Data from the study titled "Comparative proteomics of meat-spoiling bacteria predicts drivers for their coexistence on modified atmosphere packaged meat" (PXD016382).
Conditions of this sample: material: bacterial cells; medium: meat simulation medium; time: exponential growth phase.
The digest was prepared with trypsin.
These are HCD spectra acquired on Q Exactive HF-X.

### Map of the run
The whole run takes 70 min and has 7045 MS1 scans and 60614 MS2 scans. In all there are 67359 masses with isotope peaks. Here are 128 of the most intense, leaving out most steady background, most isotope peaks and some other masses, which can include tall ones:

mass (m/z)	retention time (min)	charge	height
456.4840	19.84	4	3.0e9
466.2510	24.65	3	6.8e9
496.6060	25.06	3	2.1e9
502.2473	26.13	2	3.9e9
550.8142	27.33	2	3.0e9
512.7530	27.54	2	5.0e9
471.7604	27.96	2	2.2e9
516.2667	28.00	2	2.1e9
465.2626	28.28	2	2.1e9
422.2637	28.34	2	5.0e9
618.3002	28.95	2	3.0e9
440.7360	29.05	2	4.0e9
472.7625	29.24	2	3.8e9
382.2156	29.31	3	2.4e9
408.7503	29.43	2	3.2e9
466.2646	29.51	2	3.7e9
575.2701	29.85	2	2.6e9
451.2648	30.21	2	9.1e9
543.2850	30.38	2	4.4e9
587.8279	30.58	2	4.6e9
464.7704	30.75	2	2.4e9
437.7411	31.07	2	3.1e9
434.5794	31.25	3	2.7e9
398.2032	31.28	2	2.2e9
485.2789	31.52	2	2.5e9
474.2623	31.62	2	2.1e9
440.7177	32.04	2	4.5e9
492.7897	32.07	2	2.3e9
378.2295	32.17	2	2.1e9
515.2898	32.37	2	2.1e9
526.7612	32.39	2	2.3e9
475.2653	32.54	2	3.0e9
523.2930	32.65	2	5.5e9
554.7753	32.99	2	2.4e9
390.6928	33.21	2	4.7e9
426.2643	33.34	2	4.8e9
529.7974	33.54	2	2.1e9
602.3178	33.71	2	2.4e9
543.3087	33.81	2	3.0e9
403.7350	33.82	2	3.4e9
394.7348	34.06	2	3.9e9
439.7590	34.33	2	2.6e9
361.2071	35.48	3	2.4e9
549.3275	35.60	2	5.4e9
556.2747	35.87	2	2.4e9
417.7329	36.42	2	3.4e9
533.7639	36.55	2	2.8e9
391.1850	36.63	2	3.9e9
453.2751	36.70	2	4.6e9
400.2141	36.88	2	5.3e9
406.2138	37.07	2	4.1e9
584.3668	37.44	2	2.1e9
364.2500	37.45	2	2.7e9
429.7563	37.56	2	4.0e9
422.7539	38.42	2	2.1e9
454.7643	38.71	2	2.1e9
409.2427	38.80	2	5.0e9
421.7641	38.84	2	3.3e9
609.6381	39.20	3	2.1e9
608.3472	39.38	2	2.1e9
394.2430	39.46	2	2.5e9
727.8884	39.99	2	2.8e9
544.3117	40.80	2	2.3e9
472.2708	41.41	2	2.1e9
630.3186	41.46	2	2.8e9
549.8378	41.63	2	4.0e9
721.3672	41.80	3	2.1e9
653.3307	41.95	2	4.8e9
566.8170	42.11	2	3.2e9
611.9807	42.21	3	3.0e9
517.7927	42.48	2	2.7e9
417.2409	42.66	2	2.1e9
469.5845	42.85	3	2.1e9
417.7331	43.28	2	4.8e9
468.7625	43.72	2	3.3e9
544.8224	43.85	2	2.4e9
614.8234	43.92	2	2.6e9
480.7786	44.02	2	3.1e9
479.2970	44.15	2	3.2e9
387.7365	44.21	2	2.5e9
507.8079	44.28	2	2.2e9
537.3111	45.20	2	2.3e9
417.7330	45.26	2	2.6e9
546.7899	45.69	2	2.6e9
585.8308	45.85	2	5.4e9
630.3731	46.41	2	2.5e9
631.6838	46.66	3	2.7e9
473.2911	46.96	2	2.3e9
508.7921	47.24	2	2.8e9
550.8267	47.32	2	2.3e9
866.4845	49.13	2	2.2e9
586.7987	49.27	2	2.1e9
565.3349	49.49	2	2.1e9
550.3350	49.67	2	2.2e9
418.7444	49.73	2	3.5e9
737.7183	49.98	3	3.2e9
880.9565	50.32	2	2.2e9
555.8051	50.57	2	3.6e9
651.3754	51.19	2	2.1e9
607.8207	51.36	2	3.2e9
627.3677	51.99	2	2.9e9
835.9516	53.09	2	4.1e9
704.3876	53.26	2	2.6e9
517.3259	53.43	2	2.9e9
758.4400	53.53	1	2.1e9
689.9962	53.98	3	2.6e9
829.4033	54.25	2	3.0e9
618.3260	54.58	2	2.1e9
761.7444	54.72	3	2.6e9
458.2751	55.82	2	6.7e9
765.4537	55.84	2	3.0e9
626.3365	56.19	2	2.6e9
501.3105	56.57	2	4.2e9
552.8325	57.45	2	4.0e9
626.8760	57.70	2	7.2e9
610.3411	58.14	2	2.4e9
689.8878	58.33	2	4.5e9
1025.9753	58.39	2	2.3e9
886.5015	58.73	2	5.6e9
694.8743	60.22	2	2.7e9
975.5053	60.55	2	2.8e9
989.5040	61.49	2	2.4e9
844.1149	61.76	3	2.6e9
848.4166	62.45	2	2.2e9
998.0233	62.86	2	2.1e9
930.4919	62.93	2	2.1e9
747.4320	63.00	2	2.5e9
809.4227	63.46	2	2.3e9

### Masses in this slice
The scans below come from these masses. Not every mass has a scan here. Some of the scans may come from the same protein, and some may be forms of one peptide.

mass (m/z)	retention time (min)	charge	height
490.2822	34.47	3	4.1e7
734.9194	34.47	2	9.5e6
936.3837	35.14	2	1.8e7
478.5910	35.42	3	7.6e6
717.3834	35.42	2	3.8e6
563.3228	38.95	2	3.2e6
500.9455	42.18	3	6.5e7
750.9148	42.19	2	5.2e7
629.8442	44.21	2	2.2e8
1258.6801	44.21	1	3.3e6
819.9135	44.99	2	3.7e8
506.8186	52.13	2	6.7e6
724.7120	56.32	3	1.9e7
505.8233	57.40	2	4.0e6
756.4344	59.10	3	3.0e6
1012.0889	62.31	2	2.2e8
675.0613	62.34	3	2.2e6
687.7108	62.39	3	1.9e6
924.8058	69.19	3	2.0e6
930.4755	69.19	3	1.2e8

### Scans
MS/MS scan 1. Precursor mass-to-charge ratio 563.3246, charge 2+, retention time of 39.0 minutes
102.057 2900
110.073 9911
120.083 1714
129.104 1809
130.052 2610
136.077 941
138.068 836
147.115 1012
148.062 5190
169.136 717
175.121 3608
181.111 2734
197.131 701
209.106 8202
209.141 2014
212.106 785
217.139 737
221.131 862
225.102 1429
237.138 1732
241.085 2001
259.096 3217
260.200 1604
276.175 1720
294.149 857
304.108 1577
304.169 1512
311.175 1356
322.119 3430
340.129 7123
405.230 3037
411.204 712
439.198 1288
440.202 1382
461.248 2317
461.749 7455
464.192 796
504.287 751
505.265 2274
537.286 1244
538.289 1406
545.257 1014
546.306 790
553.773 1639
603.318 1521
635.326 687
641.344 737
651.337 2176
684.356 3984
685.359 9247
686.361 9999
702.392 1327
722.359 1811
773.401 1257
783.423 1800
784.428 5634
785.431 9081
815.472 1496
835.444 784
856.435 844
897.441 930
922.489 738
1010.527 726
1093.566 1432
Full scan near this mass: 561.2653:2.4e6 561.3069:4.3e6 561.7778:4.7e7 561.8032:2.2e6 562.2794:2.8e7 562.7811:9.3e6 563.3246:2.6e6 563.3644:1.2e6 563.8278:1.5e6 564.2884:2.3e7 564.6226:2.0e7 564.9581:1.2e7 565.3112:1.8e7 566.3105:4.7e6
Likeliest peptide: NPVLVGDAGVGK
Confidence: highly likely
Protein: ATP-dependent protease ATP-binding subunit clpL (C122C_1556, A0ABM9V7L8)
Peak assignments: 147.12 y1; 603.32 y7; 702.39 y8; 815.47 y9; 212.11 b2; 311.18 b3; 129.10 y1-H2O; 685.36 y8-NH3; 294.15 b3-NH3

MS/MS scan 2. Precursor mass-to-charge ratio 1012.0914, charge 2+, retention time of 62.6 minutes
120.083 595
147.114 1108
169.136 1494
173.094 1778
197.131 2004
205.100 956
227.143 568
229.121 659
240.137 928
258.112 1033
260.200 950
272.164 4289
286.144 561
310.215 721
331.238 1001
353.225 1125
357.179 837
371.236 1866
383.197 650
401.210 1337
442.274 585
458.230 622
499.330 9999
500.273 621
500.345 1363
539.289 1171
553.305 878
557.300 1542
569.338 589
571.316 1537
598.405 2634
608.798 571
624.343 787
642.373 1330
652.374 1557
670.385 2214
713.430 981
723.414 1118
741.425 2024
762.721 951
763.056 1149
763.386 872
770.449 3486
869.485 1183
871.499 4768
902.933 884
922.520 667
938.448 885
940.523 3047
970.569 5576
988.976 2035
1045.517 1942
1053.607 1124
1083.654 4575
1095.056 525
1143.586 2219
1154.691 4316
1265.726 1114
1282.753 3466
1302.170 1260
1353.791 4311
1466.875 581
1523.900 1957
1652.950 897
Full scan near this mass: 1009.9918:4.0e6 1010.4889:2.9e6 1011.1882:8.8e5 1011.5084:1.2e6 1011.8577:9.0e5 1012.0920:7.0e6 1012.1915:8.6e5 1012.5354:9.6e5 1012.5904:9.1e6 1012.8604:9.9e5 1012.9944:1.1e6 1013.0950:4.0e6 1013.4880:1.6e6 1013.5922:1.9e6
Likeliest peptide: TAVVEGLAQAIVTGDVPAAIK
Confidence: almost certain
Protein: ATP-dependent protease ATP-binding subunit clpL (C122C_1556, A0ABM9V7L8)
Peak assignments: 147.11 y1; 260.20 y2; 331.24 y3; 499.33 y5; 598.41 y6; 713.43 y7; 770.45 y8; 871.50 y9; 970.57 y10; 1083.65 y11; 1154.69 y12; 1282.75 y13; 1353.79 y14; 1466.88 y15; 1523.90 y16; 1652.95 y17; 173.09 b2; 272.16 b3; 371.24 b4; 500.27 b5; 557.30 b6; 670.39 b7; 741.43 b8; 869.49 b9; 940.52 b10; 1053.61 b11; 569.34 y12-NH3²⁺; 1265.73 y13-NH3; 353.23 b4-H2O; 539.29 b6-H2O; 652.37 b7-H2O; 723.41 b8-H2O; 169.14 internal-VP-CO; 197.13 internal-VP; 229.12 internal-VE; 240.14 internal-PAA; 286.14 internal-VEG; 383.20 internal-DVPA

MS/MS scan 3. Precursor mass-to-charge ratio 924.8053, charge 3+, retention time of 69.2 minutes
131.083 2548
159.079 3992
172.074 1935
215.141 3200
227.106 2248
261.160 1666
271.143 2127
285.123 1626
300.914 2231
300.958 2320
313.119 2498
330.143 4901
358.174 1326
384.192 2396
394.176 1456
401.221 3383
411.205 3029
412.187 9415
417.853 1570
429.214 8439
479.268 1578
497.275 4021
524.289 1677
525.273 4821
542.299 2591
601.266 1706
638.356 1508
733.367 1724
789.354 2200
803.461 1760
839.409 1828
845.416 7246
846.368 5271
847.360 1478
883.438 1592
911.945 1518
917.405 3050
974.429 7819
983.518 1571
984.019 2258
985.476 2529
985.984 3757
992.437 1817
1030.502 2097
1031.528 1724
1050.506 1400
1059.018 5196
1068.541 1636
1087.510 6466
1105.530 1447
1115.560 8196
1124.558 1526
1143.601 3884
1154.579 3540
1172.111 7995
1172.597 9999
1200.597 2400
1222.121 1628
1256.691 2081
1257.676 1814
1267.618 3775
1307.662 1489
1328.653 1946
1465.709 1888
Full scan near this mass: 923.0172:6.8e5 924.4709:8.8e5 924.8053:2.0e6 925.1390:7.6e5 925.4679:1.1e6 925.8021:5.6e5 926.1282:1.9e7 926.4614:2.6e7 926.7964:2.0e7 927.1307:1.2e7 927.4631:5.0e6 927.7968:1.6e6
Likeliest peptide: not identified

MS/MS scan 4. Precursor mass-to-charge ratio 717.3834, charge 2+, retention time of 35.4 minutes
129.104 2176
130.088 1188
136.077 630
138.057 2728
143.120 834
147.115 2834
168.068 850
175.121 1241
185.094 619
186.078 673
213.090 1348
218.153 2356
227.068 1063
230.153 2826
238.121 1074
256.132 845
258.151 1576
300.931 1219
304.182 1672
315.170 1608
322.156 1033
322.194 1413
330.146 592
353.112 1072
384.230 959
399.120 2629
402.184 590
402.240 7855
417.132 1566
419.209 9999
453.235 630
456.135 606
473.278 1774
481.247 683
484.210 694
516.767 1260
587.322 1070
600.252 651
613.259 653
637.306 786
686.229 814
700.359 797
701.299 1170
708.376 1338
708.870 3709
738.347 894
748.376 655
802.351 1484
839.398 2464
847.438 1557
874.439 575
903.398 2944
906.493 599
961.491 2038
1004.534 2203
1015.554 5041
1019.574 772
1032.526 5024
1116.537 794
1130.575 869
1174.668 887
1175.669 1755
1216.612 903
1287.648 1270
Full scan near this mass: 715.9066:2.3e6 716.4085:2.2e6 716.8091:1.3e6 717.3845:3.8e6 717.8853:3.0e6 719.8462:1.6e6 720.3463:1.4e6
Likeliest peptide: RFN(deam)EVTVNAPSAK
Confidence: almost certain
Protein: ATP-dependent protease ATP-binding subunit clpL (C122C_1556, A0ABM9V7L8)
Peak assignments: 147.12 y1; 218.15 y2; 402.24 y4; 473.28 y5; 587.32 y6; 1015.55 y10; 1130.58 y11; 304.18 b2; 419.21 b3; 748.38 b6; 847.44 b7; 961.49 b8; 481.25 b8²⁺; 1032.53 b9; 516.77 b9²⁺; 1216.61 b11; 1287.65 b12; 129.10 y1-H2O; 130.09 y1-NH3; 384.23 y4-H2O; 402.18 b3-NH3; 1004.53 a9; 708.38 precursor-H2O²⁺; 708.87 precursor-NH3²⁺; 185.09 internal-PS; 238.12 internal-APS-H2O; 256.13 internal-APS; 315.17 internal-TVN

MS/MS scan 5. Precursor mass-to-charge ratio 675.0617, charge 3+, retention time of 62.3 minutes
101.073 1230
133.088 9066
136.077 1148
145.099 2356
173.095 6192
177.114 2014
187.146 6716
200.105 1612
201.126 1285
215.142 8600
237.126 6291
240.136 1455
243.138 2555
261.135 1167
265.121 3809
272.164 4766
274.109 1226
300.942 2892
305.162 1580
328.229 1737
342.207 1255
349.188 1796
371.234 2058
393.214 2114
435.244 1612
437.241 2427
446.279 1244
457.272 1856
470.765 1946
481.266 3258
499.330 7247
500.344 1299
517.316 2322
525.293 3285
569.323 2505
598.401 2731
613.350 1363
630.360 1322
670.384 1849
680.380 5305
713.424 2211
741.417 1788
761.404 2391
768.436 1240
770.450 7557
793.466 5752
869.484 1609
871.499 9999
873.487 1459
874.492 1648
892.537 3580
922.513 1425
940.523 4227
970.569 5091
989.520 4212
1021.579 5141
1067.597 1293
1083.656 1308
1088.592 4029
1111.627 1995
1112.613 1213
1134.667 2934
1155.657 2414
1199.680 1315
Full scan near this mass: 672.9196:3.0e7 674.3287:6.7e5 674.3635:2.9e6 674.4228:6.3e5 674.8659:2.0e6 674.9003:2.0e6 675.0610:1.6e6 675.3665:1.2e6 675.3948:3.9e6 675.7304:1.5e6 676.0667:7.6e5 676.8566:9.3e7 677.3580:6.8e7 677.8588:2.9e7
The same neutral mass as scan 2, at another charge and at about the same time. The peaks in common include scan 2's b10, y5, y6, y7, y8, y9, y10 and y11.
Likeliest peptide: TAVVEGLAQAIVTGDVPAAIK
Confidence: almost certain
Protein: ATP-dependent protease ATP-binding subunit clpL (C122C_1556, A0ABM9V7L8)
Peak assignments: 499.33 y5; 598.40 y6; 713.42 y7; 770.45 y8; 871.50 y9; 970.57 y10; 1083.66 y11; 173.10 b2; 272.16 b3; 371.23 b4; 670.38 b7; 741.42 b8; 869.48 b9; 940.52 b10; 922.51 b10-H2O; 1134.67 b12-H2O; 145.10 a2; 240.14 internal-PAA; 274.11 internal-TGD; 101.07 immonium Q
Probably mixed in: TLIEVLYATGLR (2+), giving 215.14 b2; 328.23 b3; 446.28 y4; 457.27 b4; 517.32 y5; 680.38 y6; 793.47 y7; 892.54 y8; 1021.58 y9

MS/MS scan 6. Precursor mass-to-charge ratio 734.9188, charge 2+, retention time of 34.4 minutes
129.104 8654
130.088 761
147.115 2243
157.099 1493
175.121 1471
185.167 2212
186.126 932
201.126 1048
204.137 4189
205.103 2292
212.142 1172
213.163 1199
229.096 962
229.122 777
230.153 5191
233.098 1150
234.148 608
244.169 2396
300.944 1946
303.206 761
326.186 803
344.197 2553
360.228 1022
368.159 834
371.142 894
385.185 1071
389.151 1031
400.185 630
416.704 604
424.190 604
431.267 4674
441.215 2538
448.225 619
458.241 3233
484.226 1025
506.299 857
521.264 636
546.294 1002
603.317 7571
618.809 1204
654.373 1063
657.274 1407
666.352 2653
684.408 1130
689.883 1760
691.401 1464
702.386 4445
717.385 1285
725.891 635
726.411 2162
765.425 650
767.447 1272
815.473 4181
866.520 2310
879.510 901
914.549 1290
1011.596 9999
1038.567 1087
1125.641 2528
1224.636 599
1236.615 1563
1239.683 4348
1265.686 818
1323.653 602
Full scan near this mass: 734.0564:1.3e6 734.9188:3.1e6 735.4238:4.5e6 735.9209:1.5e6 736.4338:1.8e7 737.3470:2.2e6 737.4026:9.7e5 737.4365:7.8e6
Compared with scan 1, the neutral mass is about 343.19 Da heavier. Shared peaks include that scan's y1, y7, y8 and y9.
Likeliest peptide: TKNNPVLVGDAGVGK
Confidence: almost certain
Protein: ATP-dependent protease ATP-binding subunit clpL (C122C_1556, A0ABM9V7L8)
Peak assignments: 147.12 y1; 204.14 y2; 303.21 y3; 360.23 y4; 431.27 y5; 546.29 y6; 603.32 y7; 702.39 y8; 815.47 y9; 914.55 y10; 1011.60 y11; 506.30 y11²⁺; 1125.64 y12; 1239.68 y13; 230.15 b2; 344.20 b3; 458.24 b4; 767.45 b7; 866.52 b8; 1038.57 b10; 129.10 y1-H2O; 130.09 y1-NH3; 186.13 y2-H2O; 212.14 b2-H2O; 326.19 b3-H2O; 441.22 b4-NH3; 726.41 precursor-NH3²⁺; 157.10 internal-VG; 185.17 internal-VL-CO; 213.16 internal-VL; 229.10 internal-NN

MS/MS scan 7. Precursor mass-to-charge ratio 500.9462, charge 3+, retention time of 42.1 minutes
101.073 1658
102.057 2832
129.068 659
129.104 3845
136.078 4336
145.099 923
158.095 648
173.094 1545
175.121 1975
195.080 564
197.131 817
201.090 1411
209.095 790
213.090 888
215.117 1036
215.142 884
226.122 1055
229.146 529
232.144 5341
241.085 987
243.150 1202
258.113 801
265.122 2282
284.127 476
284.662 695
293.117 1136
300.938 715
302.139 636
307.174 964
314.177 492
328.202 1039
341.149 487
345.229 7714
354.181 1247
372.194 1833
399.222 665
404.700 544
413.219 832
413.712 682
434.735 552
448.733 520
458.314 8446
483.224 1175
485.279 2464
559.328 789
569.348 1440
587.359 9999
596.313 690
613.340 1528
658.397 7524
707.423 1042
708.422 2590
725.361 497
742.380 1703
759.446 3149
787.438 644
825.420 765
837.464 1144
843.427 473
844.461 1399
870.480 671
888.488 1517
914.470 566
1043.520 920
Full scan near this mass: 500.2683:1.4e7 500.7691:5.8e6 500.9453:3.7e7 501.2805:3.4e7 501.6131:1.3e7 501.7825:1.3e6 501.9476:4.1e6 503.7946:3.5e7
Likeliest peptide: NKEIQETAEILGR
Confidence: almost certain
Protein: ATP-dependent protease ATP-binding subunit clpL (C122C_1556, A0ABM9V7L8)
Peak assignments: 175.12 y1; 232.14 y2; 345.23 y3; 458.31 y4; 587.36 y5; 658.40 y6; 759.45 y7; 888.49 y8; 243.15 b2; 372.19 b3; 485.28 b4; 613.34 b5; 307.17 b5²⁺; 742.38 b6; 843.43 b7; 914.47 b8; 1043.52 b9; 158.10 y1-NH3; 215.12 y2-NH3; 328.20 y3-NH3; 569.35 y5-H2O; 870.48 y8-H2O; 226.12 b2-NH3; 354.18 b3-H2O; 596.31 b5-NH3; 725.36 b6-NH3; 825.42 b7-H2O; 448.73 b8-H2O²⁺; 145.10 internal-TA-CO; 173.09 internal-TA; 201.09 internal-AE; 258.11 internal-QE; 284.13 internal-ETA-H2O; 302.14 internal-ETA; 314.18 internal-AEI; 101.07 immonium Q; 102.06 immonium E

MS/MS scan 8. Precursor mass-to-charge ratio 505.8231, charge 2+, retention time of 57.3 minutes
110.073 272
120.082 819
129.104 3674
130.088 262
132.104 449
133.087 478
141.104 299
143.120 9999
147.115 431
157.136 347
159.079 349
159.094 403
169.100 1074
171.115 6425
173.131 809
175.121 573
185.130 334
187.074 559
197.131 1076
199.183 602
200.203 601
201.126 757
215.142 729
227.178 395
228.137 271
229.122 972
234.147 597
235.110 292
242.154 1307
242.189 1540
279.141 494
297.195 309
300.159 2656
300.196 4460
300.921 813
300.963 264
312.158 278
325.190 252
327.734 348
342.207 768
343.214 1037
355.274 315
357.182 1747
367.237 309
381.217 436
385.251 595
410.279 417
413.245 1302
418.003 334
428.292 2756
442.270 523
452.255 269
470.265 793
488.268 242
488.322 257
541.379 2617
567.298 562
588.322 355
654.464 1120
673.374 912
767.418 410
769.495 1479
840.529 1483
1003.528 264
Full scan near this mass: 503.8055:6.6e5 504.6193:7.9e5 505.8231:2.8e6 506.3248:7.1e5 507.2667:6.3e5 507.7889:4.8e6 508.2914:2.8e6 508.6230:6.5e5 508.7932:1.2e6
Likeliest peptide: GLADIIKPAL
Confidence: almost certain
Protein: ATP-dependent protease ATP-binding subunit clpL (C122C_1556, A0ABM9V7L8)
Peak assignments: 132.10 y1; 300.20 y3; 428.29 y4; 541.38 y5; 654.46 y6; 327.73 y6²⁺; 769.50 y7; 385.25 y7²⁺; 840.53 y8; 171.12 b2; 242.15 b3; 357.18 b4; 470.27 b5; 185.13 y2-H2O; 410.28 y4-H2O; 452.26 b5-H2O; 143.12 a2; 442.27 a5; 141.10 internal-PA-CO; 159.08 internal-AD-CO; 169.10 internal-PA; 187.07 internal-AD; 199.18 internal-II-CO; 201.13 internal-DI-CO; 227.18 internal-II; 229.12 internal-DI; 242.19 internal-IK; 297.20 internal-KPA; 300.16 internal-LAD; 342.21 internal-DII; 355.27 internal-IIK; 413.25 internal-LADI

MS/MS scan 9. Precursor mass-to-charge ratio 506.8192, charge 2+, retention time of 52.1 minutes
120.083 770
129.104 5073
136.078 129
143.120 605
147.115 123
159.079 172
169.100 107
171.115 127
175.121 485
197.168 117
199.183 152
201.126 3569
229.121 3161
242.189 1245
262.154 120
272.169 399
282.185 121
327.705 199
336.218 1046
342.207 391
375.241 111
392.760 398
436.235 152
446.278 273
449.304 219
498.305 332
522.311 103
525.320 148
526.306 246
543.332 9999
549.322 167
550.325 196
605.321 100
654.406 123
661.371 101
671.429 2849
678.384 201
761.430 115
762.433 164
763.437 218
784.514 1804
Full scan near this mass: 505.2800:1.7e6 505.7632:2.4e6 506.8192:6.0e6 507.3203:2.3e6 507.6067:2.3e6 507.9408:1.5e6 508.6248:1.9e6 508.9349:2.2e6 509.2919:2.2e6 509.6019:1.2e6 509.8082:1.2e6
Likeliest peptide: DIIKPALSR
Confidence: almost certain
Protein: ATP-dependent protease ATP-binding subunit clpL (C122C_1556, A0ABM9V7L8)
Peak assignments: 175.12 y1; 262.15 y2; 375.24 y3; 446.28 y4; 543.33 y5; 272.17 y5²⁺; 671.43 y6; 336.22 y6²⁺; 784.51 y7; 392.76 y7²⁺; 449.30 y8²⁺; 229.12 b2; 342.21 b3; 525.32 y5-H2O; 526.31 y5-NH3; 654.41 y6-NH3; 327.71 y6-NH3²⁺; 550.33 b5-NH3; 201.13 a2; 498.31 precursor-NH3²⁺; 169.10 internal-PA; 242.19 internal-IK; 282.19 internal-PAL

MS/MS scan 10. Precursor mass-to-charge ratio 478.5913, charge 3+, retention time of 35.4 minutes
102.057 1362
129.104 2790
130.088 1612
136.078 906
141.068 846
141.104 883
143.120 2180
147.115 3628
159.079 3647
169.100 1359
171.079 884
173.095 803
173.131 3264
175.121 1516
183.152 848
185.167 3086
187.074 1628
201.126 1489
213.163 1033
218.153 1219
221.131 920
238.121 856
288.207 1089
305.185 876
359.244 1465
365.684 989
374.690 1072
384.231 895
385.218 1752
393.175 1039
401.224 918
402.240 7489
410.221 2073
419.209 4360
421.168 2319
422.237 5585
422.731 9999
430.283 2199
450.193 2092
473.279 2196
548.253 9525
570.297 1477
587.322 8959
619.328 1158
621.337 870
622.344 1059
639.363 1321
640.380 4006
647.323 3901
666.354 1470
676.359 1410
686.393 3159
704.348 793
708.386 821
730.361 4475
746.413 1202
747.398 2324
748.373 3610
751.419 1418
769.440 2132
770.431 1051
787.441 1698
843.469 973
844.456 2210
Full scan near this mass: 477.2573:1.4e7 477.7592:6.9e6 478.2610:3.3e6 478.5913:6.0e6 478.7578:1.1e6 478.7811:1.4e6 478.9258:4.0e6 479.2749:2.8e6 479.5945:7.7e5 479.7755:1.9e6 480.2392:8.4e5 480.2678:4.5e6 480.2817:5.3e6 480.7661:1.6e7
The same neutral mass as scan 4, in a different charge state and at about the same time. The peaks in common include that scan's b3, b6, y1, y2, y4, y5 and y6.
Likeliest peptide: RFN(deam)EVTVNAPSAK
Confidence: highly likely
Protein: ATP-dependent protease ATP-binding subunit clpL (C122C_1556, A0ABM9V7L8)
Peak assignments: 147.12 y1; 218.15 y2; 305.19 y3; 402.24 y4; 473.28 y5; 587.32 y6; 686.39 y7; 787.44 y8; 419.21 b3; 548.25 b4; 647.32 b5; 748.37 b6; 374.69 b6²⁺; 129.10 y1-H2O; 130.09 y1-NH3; 201.13 y2-NH3; 384.23 y4-H2O; 570.30 y6-NH3; 385.22 y8-H2O²⁺; 730.36 b6-H2O; 365.68 b6-H2O²⁺; 619.33 a5; 141.07 internal-SA-H2O; 141.10 internal-AP-CO; 159.08 internal-SA; 169.10 internal-AP; 102.06 immonium E

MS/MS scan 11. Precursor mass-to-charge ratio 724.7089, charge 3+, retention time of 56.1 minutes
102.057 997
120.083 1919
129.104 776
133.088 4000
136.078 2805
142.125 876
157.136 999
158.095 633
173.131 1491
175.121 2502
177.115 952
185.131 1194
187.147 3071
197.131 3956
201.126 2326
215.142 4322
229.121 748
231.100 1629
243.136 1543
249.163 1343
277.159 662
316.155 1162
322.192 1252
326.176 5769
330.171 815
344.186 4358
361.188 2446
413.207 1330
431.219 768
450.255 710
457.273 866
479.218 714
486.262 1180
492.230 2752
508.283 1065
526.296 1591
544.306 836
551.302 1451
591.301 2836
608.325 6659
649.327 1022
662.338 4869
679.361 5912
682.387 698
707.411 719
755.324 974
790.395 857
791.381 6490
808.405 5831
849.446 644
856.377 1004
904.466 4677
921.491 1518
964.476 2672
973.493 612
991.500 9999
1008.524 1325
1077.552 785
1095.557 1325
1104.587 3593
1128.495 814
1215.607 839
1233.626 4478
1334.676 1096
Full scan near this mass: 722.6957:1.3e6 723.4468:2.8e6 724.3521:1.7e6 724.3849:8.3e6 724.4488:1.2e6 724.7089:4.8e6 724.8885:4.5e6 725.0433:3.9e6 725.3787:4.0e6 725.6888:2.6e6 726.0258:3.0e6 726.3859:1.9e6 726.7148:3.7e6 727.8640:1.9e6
Likeliest peptide: DKEIYSIDISSLEAGTQFR
Confidence: almost certain
Protein: ATP-dependent protease ATP-binding subunit clpL (C122C_1556, A0ABM9V7L8)
Peak assignments: 175.12 y1; 322.19 y2; 450.26 y3; 551.30 y4; 608.33 y5; 679.36 y6; 808.41 y7; 921.49 y8; 1008.52 y9; 1095.56 y10; 662.34 y12²⁺; 486.26 b4; 649.33 b5; 849.45 b7; 964.48 b8; 1077.55 b9; 158.10 y1-NH3; 591.30 y5-NH3; 790.40 y7-H2O; 791.38 y7-NH3; 904.47 y8-NH3; 991.50 y9-NH3; 1233.63 b11-H2O; 173.13 internal-SI-CO; 201.13 internal-SI; 215.14 internal-EI-CO; 229.12 internal-ID; 243.14 internal-EI; 249.16 internal-IY-CO; 277.16 internal-IY; 316.16 internal-SID; 330.17 internal-SLE; 479.22 internal-YSID; 102.06 immonium E; 120.08 immonium F; 136.08 immonium Y

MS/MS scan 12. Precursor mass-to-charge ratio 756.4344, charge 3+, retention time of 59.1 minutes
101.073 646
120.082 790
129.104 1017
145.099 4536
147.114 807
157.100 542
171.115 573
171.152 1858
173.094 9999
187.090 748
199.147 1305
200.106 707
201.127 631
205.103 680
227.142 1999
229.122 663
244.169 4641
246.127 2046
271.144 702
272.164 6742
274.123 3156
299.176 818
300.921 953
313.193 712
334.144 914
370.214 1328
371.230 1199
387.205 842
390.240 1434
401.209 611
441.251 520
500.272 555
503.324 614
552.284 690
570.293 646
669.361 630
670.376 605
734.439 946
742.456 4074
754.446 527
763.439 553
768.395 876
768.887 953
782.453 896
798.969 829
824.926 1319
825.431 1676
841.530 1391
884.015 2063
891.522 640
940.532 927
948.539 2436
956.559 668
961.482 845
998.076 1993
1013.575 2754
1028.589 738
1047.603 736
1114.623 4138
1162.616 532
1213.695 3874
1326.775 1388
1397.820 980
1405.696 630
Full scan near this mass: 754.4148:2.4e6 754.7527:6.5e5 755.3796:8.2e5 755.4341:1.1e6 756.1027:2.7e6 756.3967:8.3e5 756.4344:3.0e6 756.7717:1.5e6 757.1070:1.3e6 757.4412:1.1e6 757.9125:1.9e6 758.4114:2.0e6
Likeliest peptide: TAVVEGLAQAIVTGDVPAAIKDK via the M+1 peak
Confidence: almost certain
Protein: ATP-dependent protease ATP-binding subunit clpL (C122C_1556, A0ABM9V7L8)
Peak assignments: 147.11 y1; 390.24 y3; 503.32 y4; 742.46 y7; 841.53 y8; 956.56 y9; 1013.58 y10; 1114.62 y11; 1213.70 y12; 1326.78 y13; 1397.82 y14; 763.44 y15²⁺; 798.97 y16²⁺; 884.02 y18²⁺; 948.54 y19²⁺; 998.08 y20²⁺; 1047.60 y21²⁺; 173.09 b2; 272.16 b3; 371.23 b4; 500.27 b5; 670.38 b7; 940.53 b10; 129.10 y1-H2O; 754.45 y15-H2O²⁺; 145.10 a2; 244.17 a3; 171.12 internal-AV; 171.15 internal-VV-CO; 199.15 internal-VV; 200.11 internal-AQ; 201.13 internal-VT; 229.12 internal-VE; 271.14 internal-AQA; 313.19 internal-LAQ; 370.21 internal-GLAQ; 101.07 immonium Q

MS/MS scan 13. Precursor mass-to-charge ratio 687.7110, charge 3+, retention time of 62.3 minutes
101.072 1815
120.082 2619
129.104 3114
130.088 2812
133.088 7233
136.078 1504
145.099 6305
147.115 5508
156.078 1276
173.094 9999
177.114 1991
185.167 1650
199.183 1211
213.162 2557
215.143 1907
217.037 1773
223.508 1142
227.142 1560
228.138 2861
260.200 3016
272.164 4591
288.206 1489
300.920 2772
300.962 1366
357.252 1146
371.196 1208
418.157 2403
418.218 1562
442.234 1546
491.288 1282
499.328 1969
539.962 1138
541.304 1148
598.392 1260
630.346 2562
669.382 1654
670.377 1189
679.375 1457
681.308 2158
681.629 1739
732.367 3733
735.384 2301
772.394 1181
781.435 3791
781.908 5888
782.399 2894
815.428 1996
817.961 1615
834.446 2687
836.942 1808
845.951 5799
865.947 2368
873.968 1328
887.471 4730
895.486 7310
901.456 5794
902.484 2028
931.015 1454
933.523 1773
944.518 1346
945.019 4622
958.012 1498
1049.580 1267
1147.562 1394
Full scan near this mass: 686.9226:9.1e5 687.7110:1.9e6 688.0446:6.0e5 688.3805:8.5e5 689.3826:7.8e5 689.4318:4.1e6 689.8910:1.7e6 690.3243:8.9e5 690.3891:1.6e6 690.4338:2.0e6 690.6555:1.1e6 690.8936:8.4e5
Likeliest peptide: TAVVEGLAQAIVTGDVPAAIK and a calcium ion in place of two protons (+37.947 Da), position not fixed by the fragments
Confidence: about even
Protein: ATP-dependent protease ATP-binding subunit clpL (C122C_1556, A0ABM9V7L8), if the peptide is right
Peak assignments: 147.12 y1; 260.20 y2; 499.33 y5; 598.39 y6; 781.44 y16²⁺; 845.95 y17²⁺; 895.49 y18²⁺; 945.02 y19²⁺; 630.35 y19³⁺; 173.09 b2; 272.16 b3; 670.38 b7; 129.10 y1-H2O; 130.09 y1-NH3; 836.94 y17-H2O²⁺; 145.10 a2; 371.20 internal-EGLA; 101.07 immonium Q

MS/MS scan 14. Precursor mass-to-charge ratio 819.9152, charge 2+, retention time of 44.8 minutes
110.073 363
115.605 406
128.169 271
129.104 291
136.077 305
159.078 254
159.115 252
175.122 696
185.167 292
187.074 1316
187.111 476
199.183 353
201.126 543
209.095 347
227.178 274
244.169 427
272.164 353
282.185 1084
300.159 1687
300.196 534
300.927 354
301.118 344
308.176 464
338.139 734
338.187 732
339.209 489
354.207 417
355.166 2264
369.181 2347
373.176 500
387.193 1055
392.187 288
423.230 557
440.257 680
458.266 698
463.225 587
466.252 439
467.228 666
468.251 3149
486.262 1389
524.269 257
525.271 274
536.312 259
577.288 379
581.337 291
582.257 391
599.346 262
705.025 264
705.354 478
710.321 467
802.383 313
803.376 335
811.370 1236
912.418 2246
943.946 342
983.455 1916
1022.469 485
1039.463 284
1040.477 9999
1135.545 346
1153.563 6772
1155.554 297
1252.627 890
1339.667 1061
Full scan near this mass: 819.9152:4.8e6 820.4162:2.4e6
Likeliest peptide: GEISVIGATTQDEYR
Confidence: about even
Runners-up: GELSVIGATTQDEYR - less likely
Protein: ATP-dependent protease ATP-binding subunit clpL (C122C_1556, A0ABM9V7L8)
Peak assignments under the best match: 175.12 y1; 338.19 y2; 467.23 y3; 582.26 y4; 710.32 y5; 811.37 y6; 912.42 y7; 983.46 y8; 1040.48 y9; 1153.56 y10; 577.29 y10²⁺; 1252.63 y11; 1339.67 y12; 187.07 b2; 300.16 b3; 387.19 b4; 486.26 b5; 599.35 b6; 1022.47 y9-H2O; 1135.55 y10-H2O; 369.18 b4-H2O; 468.25 b5-H2O; 581.34 b6-H2O; 159.08 a2; 272.16 a3; 458.27 a5; 159.12 internal-SV-CO; 187.11 internal-SV; 201.13 internal-IS; 282.19 internal-ISV-H2O; 300.20 internal-ISV; 136.08 immonium Y

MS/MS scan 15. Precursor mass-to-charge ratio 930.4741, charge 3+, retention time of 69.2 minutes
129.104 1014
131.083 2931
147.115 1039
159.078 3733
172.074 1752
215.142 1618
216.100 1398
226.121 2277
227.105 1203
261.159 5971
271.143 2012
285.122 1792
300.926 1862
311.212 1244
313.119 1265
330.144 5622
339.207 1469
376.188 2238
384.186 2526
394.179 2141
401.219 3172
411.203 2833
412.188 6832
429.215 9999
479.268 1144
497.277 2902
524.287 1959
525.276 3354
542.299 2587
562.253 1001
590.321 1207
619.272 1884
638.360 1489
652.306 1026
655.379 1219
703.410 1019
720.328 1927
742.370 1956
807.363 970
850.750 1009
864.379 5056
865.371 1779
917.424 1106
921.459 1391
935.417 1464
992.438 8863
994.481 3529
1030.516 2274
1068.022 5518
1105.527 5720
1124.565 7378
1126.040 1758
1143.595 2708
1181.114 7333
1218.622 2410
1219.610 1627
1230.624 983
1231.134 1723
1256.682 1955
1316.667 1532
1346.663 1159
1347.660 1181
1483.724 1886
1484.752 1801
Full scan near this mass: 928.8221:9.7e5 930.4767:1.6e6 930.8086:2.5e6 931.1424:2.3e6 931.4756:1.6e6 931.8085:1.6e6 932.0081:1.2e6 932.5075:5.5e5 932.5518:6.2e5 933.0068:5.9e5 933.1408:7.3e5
Likeliest peptide: SAGNVILFFDEIHQILGAGSTGGEDGGK
Confidence: almost certain
Protein: ATP-dependent protease ATP-binding subunit clpL (C122C_1556, A0ABM9V7L8)
Peak assignments: 147.12 y1; 261.16 y3; 131.08 y3²⁺; 376.19 y4; 562.25 y6; 619.27 y7; 720.33 y8; 807.36 y9; 864.38 y10; 935.42 y11; 992.44 y12; 1105.53 y13; 1218.62 y14; 1346.66 y15; 1483.72 y16; 742.37 y16²⁺; 994.48 y20²⁺; 1068.02 y21²⁺; 1124.57 y22²⁺; 1181.11 y23²⁺; 1230.62 y24²⁺; 159.08 b2; 216.10 b3; 330.14 b4; 429.22 b5; 542.30 b6; 655.38 b7; 129.10 y1-H2O; 313.12 b4-NH3; 411.20 b5-H2O; 412.19 b5-NH3; 524.29 b6-H2O; 525.28 b6-NH3; 638.36 b7-NH3; 401.22 a5; 172.07 internal-GN; 271.14 internal-GNV; 1231.13 y24²⁺ 13C; 1347.66 y15 13C

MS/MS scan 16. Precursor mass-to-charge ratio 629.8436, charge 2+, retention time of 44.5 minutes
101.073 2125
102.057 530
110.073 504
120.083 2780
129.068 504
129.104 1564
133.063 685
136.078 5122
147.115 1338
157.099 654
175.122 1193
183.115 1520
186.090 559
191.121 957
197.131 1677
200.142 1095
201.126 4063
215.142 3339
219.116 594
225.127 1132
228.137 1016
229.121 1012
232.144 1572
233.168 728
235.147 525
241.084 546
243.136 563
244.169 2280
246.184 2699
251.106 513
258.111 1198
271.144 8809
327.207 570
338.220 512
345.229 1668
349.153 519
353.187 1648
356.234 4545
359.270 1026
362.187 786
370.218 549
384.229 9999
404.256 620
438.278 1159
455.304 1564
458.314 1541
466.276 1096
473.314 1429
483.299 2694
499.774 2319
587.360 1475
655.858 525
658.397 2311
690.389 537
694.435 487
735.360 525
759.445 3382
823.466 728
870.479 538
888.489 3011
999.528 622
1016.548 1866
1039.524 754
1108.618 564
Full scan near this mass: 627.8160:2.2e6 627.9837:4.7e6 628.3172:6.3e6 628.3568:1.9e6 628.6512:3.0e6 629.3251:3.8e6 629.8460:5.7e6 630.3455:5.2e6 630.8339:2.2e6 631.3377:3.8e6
Against scan 7, this peptide measures about 242.14 Da lighter. Shared peaks include that scan's y1, y2, y3, y4, y5, y6, y7 and y8. Shifted by that mass: that scan's b4 to 243.14 (b2 here).
Likeliest peptide: EIQETAEILGR
Confidence: almost certain
Protein: ATP-dependent protease ATP-binding subunit clpL (C122C_1556, A0ABM9V7L8)
Peak assignments: 175.12 y1; 232.14 y2; 345.23 y3; 458.31 y4; 587.36 y5; 658.40 y6; 759.45 y7; 888.49 y8; 1016.55 y9; 243.14 b2; 870.48 y8-H2O; 999.53 y9-NH3; 499.77 y9-H2O²⁺; 225.13 b2-H2O; 353.19 b3-H2O; 102.06 a1; 215.14 a2; 101.07 immonium Q

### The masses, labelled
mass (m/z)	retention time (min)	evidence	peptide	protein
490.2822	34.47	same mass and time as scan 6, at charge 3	TKNNPVLVGDAGVGK	ATP-dependent protease ATP-binding subunit clpL (A0ABM9V7L8)
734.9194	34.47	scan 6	TKNNPVLVGDAGVGK	ATP-dependent protease ATP-binding subunit clpL (A0ABM9V7L8)
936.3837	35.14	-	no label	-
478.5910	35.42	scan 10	RFN(deam)EVTVNAPSAK	ATP-dependent protease ATP-binding subunit clpL (A0ABM9V7L8)
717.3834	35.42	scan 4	RFN(deam)EVTVNAPSAK	ATP-dependent protease ATP-binding subunit clpL (A0ABM9V7L8)
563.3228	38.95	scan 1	NPVLVGDAGVGK	ATP-dependent protease ATP-binding subunit clpL (A0ABM9V7L8)
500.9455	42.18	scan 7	NKEIQETAEILGR	ATP-dependent protease ATP-binding subunit clpL (A0ABM9V7L8)
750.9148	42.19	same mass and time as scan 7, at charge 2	NKEIQETAEILGR	ATP-dependent protease ATP-binding subunit clpL (A0ABM9V7L8)
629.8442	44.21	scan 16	EIQETAEILGR	ATP-dependent protease ATP-binding subunit clpL (A0ABM9V7L8)
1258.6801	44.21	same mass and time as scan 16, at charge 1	EIQETAEILGR	ATP-dependent protease ATP-binding subunit clpL (A0ABM9V7L8)
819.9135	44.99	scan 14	GEISVIGATTQDEYR (I or L uncertain)	ATP-dependent protease ATP-binding subunit clpL (A0ABM9V7L8)
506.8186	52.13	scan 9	DIIKPALSR	ATP-dependent protease ATP-binding subunit clpL (A0ABM9V7L8)
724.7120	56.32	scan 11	DKEIYSIDISSLEAGTQFR	ATP-dependent protease ATP-binding subunit clpL (A0ABM9V7L8)
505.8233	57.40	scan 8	GLADIIKPAL	ATP-dependent protease ATP-binding subunit clpL (A0ABM9V7L8)
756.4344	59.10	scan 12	TAVVEGLAQAIVTGDVPAAIKDK via the M+1 peak	ATP-dependent protease ATP-binding subunit clpL (A0ABM9V7L8)
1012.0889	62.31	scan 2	TAVVEGLAQAIVTGDVPAAIK	ATP-dependent protease ATP-binding subunit clpL (A0ABM9V7L8)
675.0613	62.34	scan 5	TAVVEGLAQAIVTGDVPAAIK	ATP-dependent protease ATP-binding subunit clpL (A0ABM9V7L8)
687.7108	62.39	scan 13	TAVVEGLAQAIVTGDVPAAIK + a calcium ion in place of two protons (+37.947 Da) (site open) (only a guess)	ATP-dependent protease ATP-binding subunit clpL (A0ABM9V7L8), if the peptide is right
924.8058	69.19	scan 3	no label	-
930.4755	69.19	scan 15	SAGNVILFFDEIHQILGAGSTGGEDGGK	ATP-dependent protease ATP-binding subunit clpL (A0ABM9V7L8)

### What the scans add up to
- Scans 1, 2, 4, 5, 6, 7, 8, 9, 10, 11, 12, 14, 15 and 16: 12 peptides of ATP-dependent protease ATP-binding subunit clpL (C122C_1556, A0ABM9V7L8). These scans cover residues 110-122, 124-178, 194-248 and 260-272 of its 707 residues. Scan 13 may belong here too.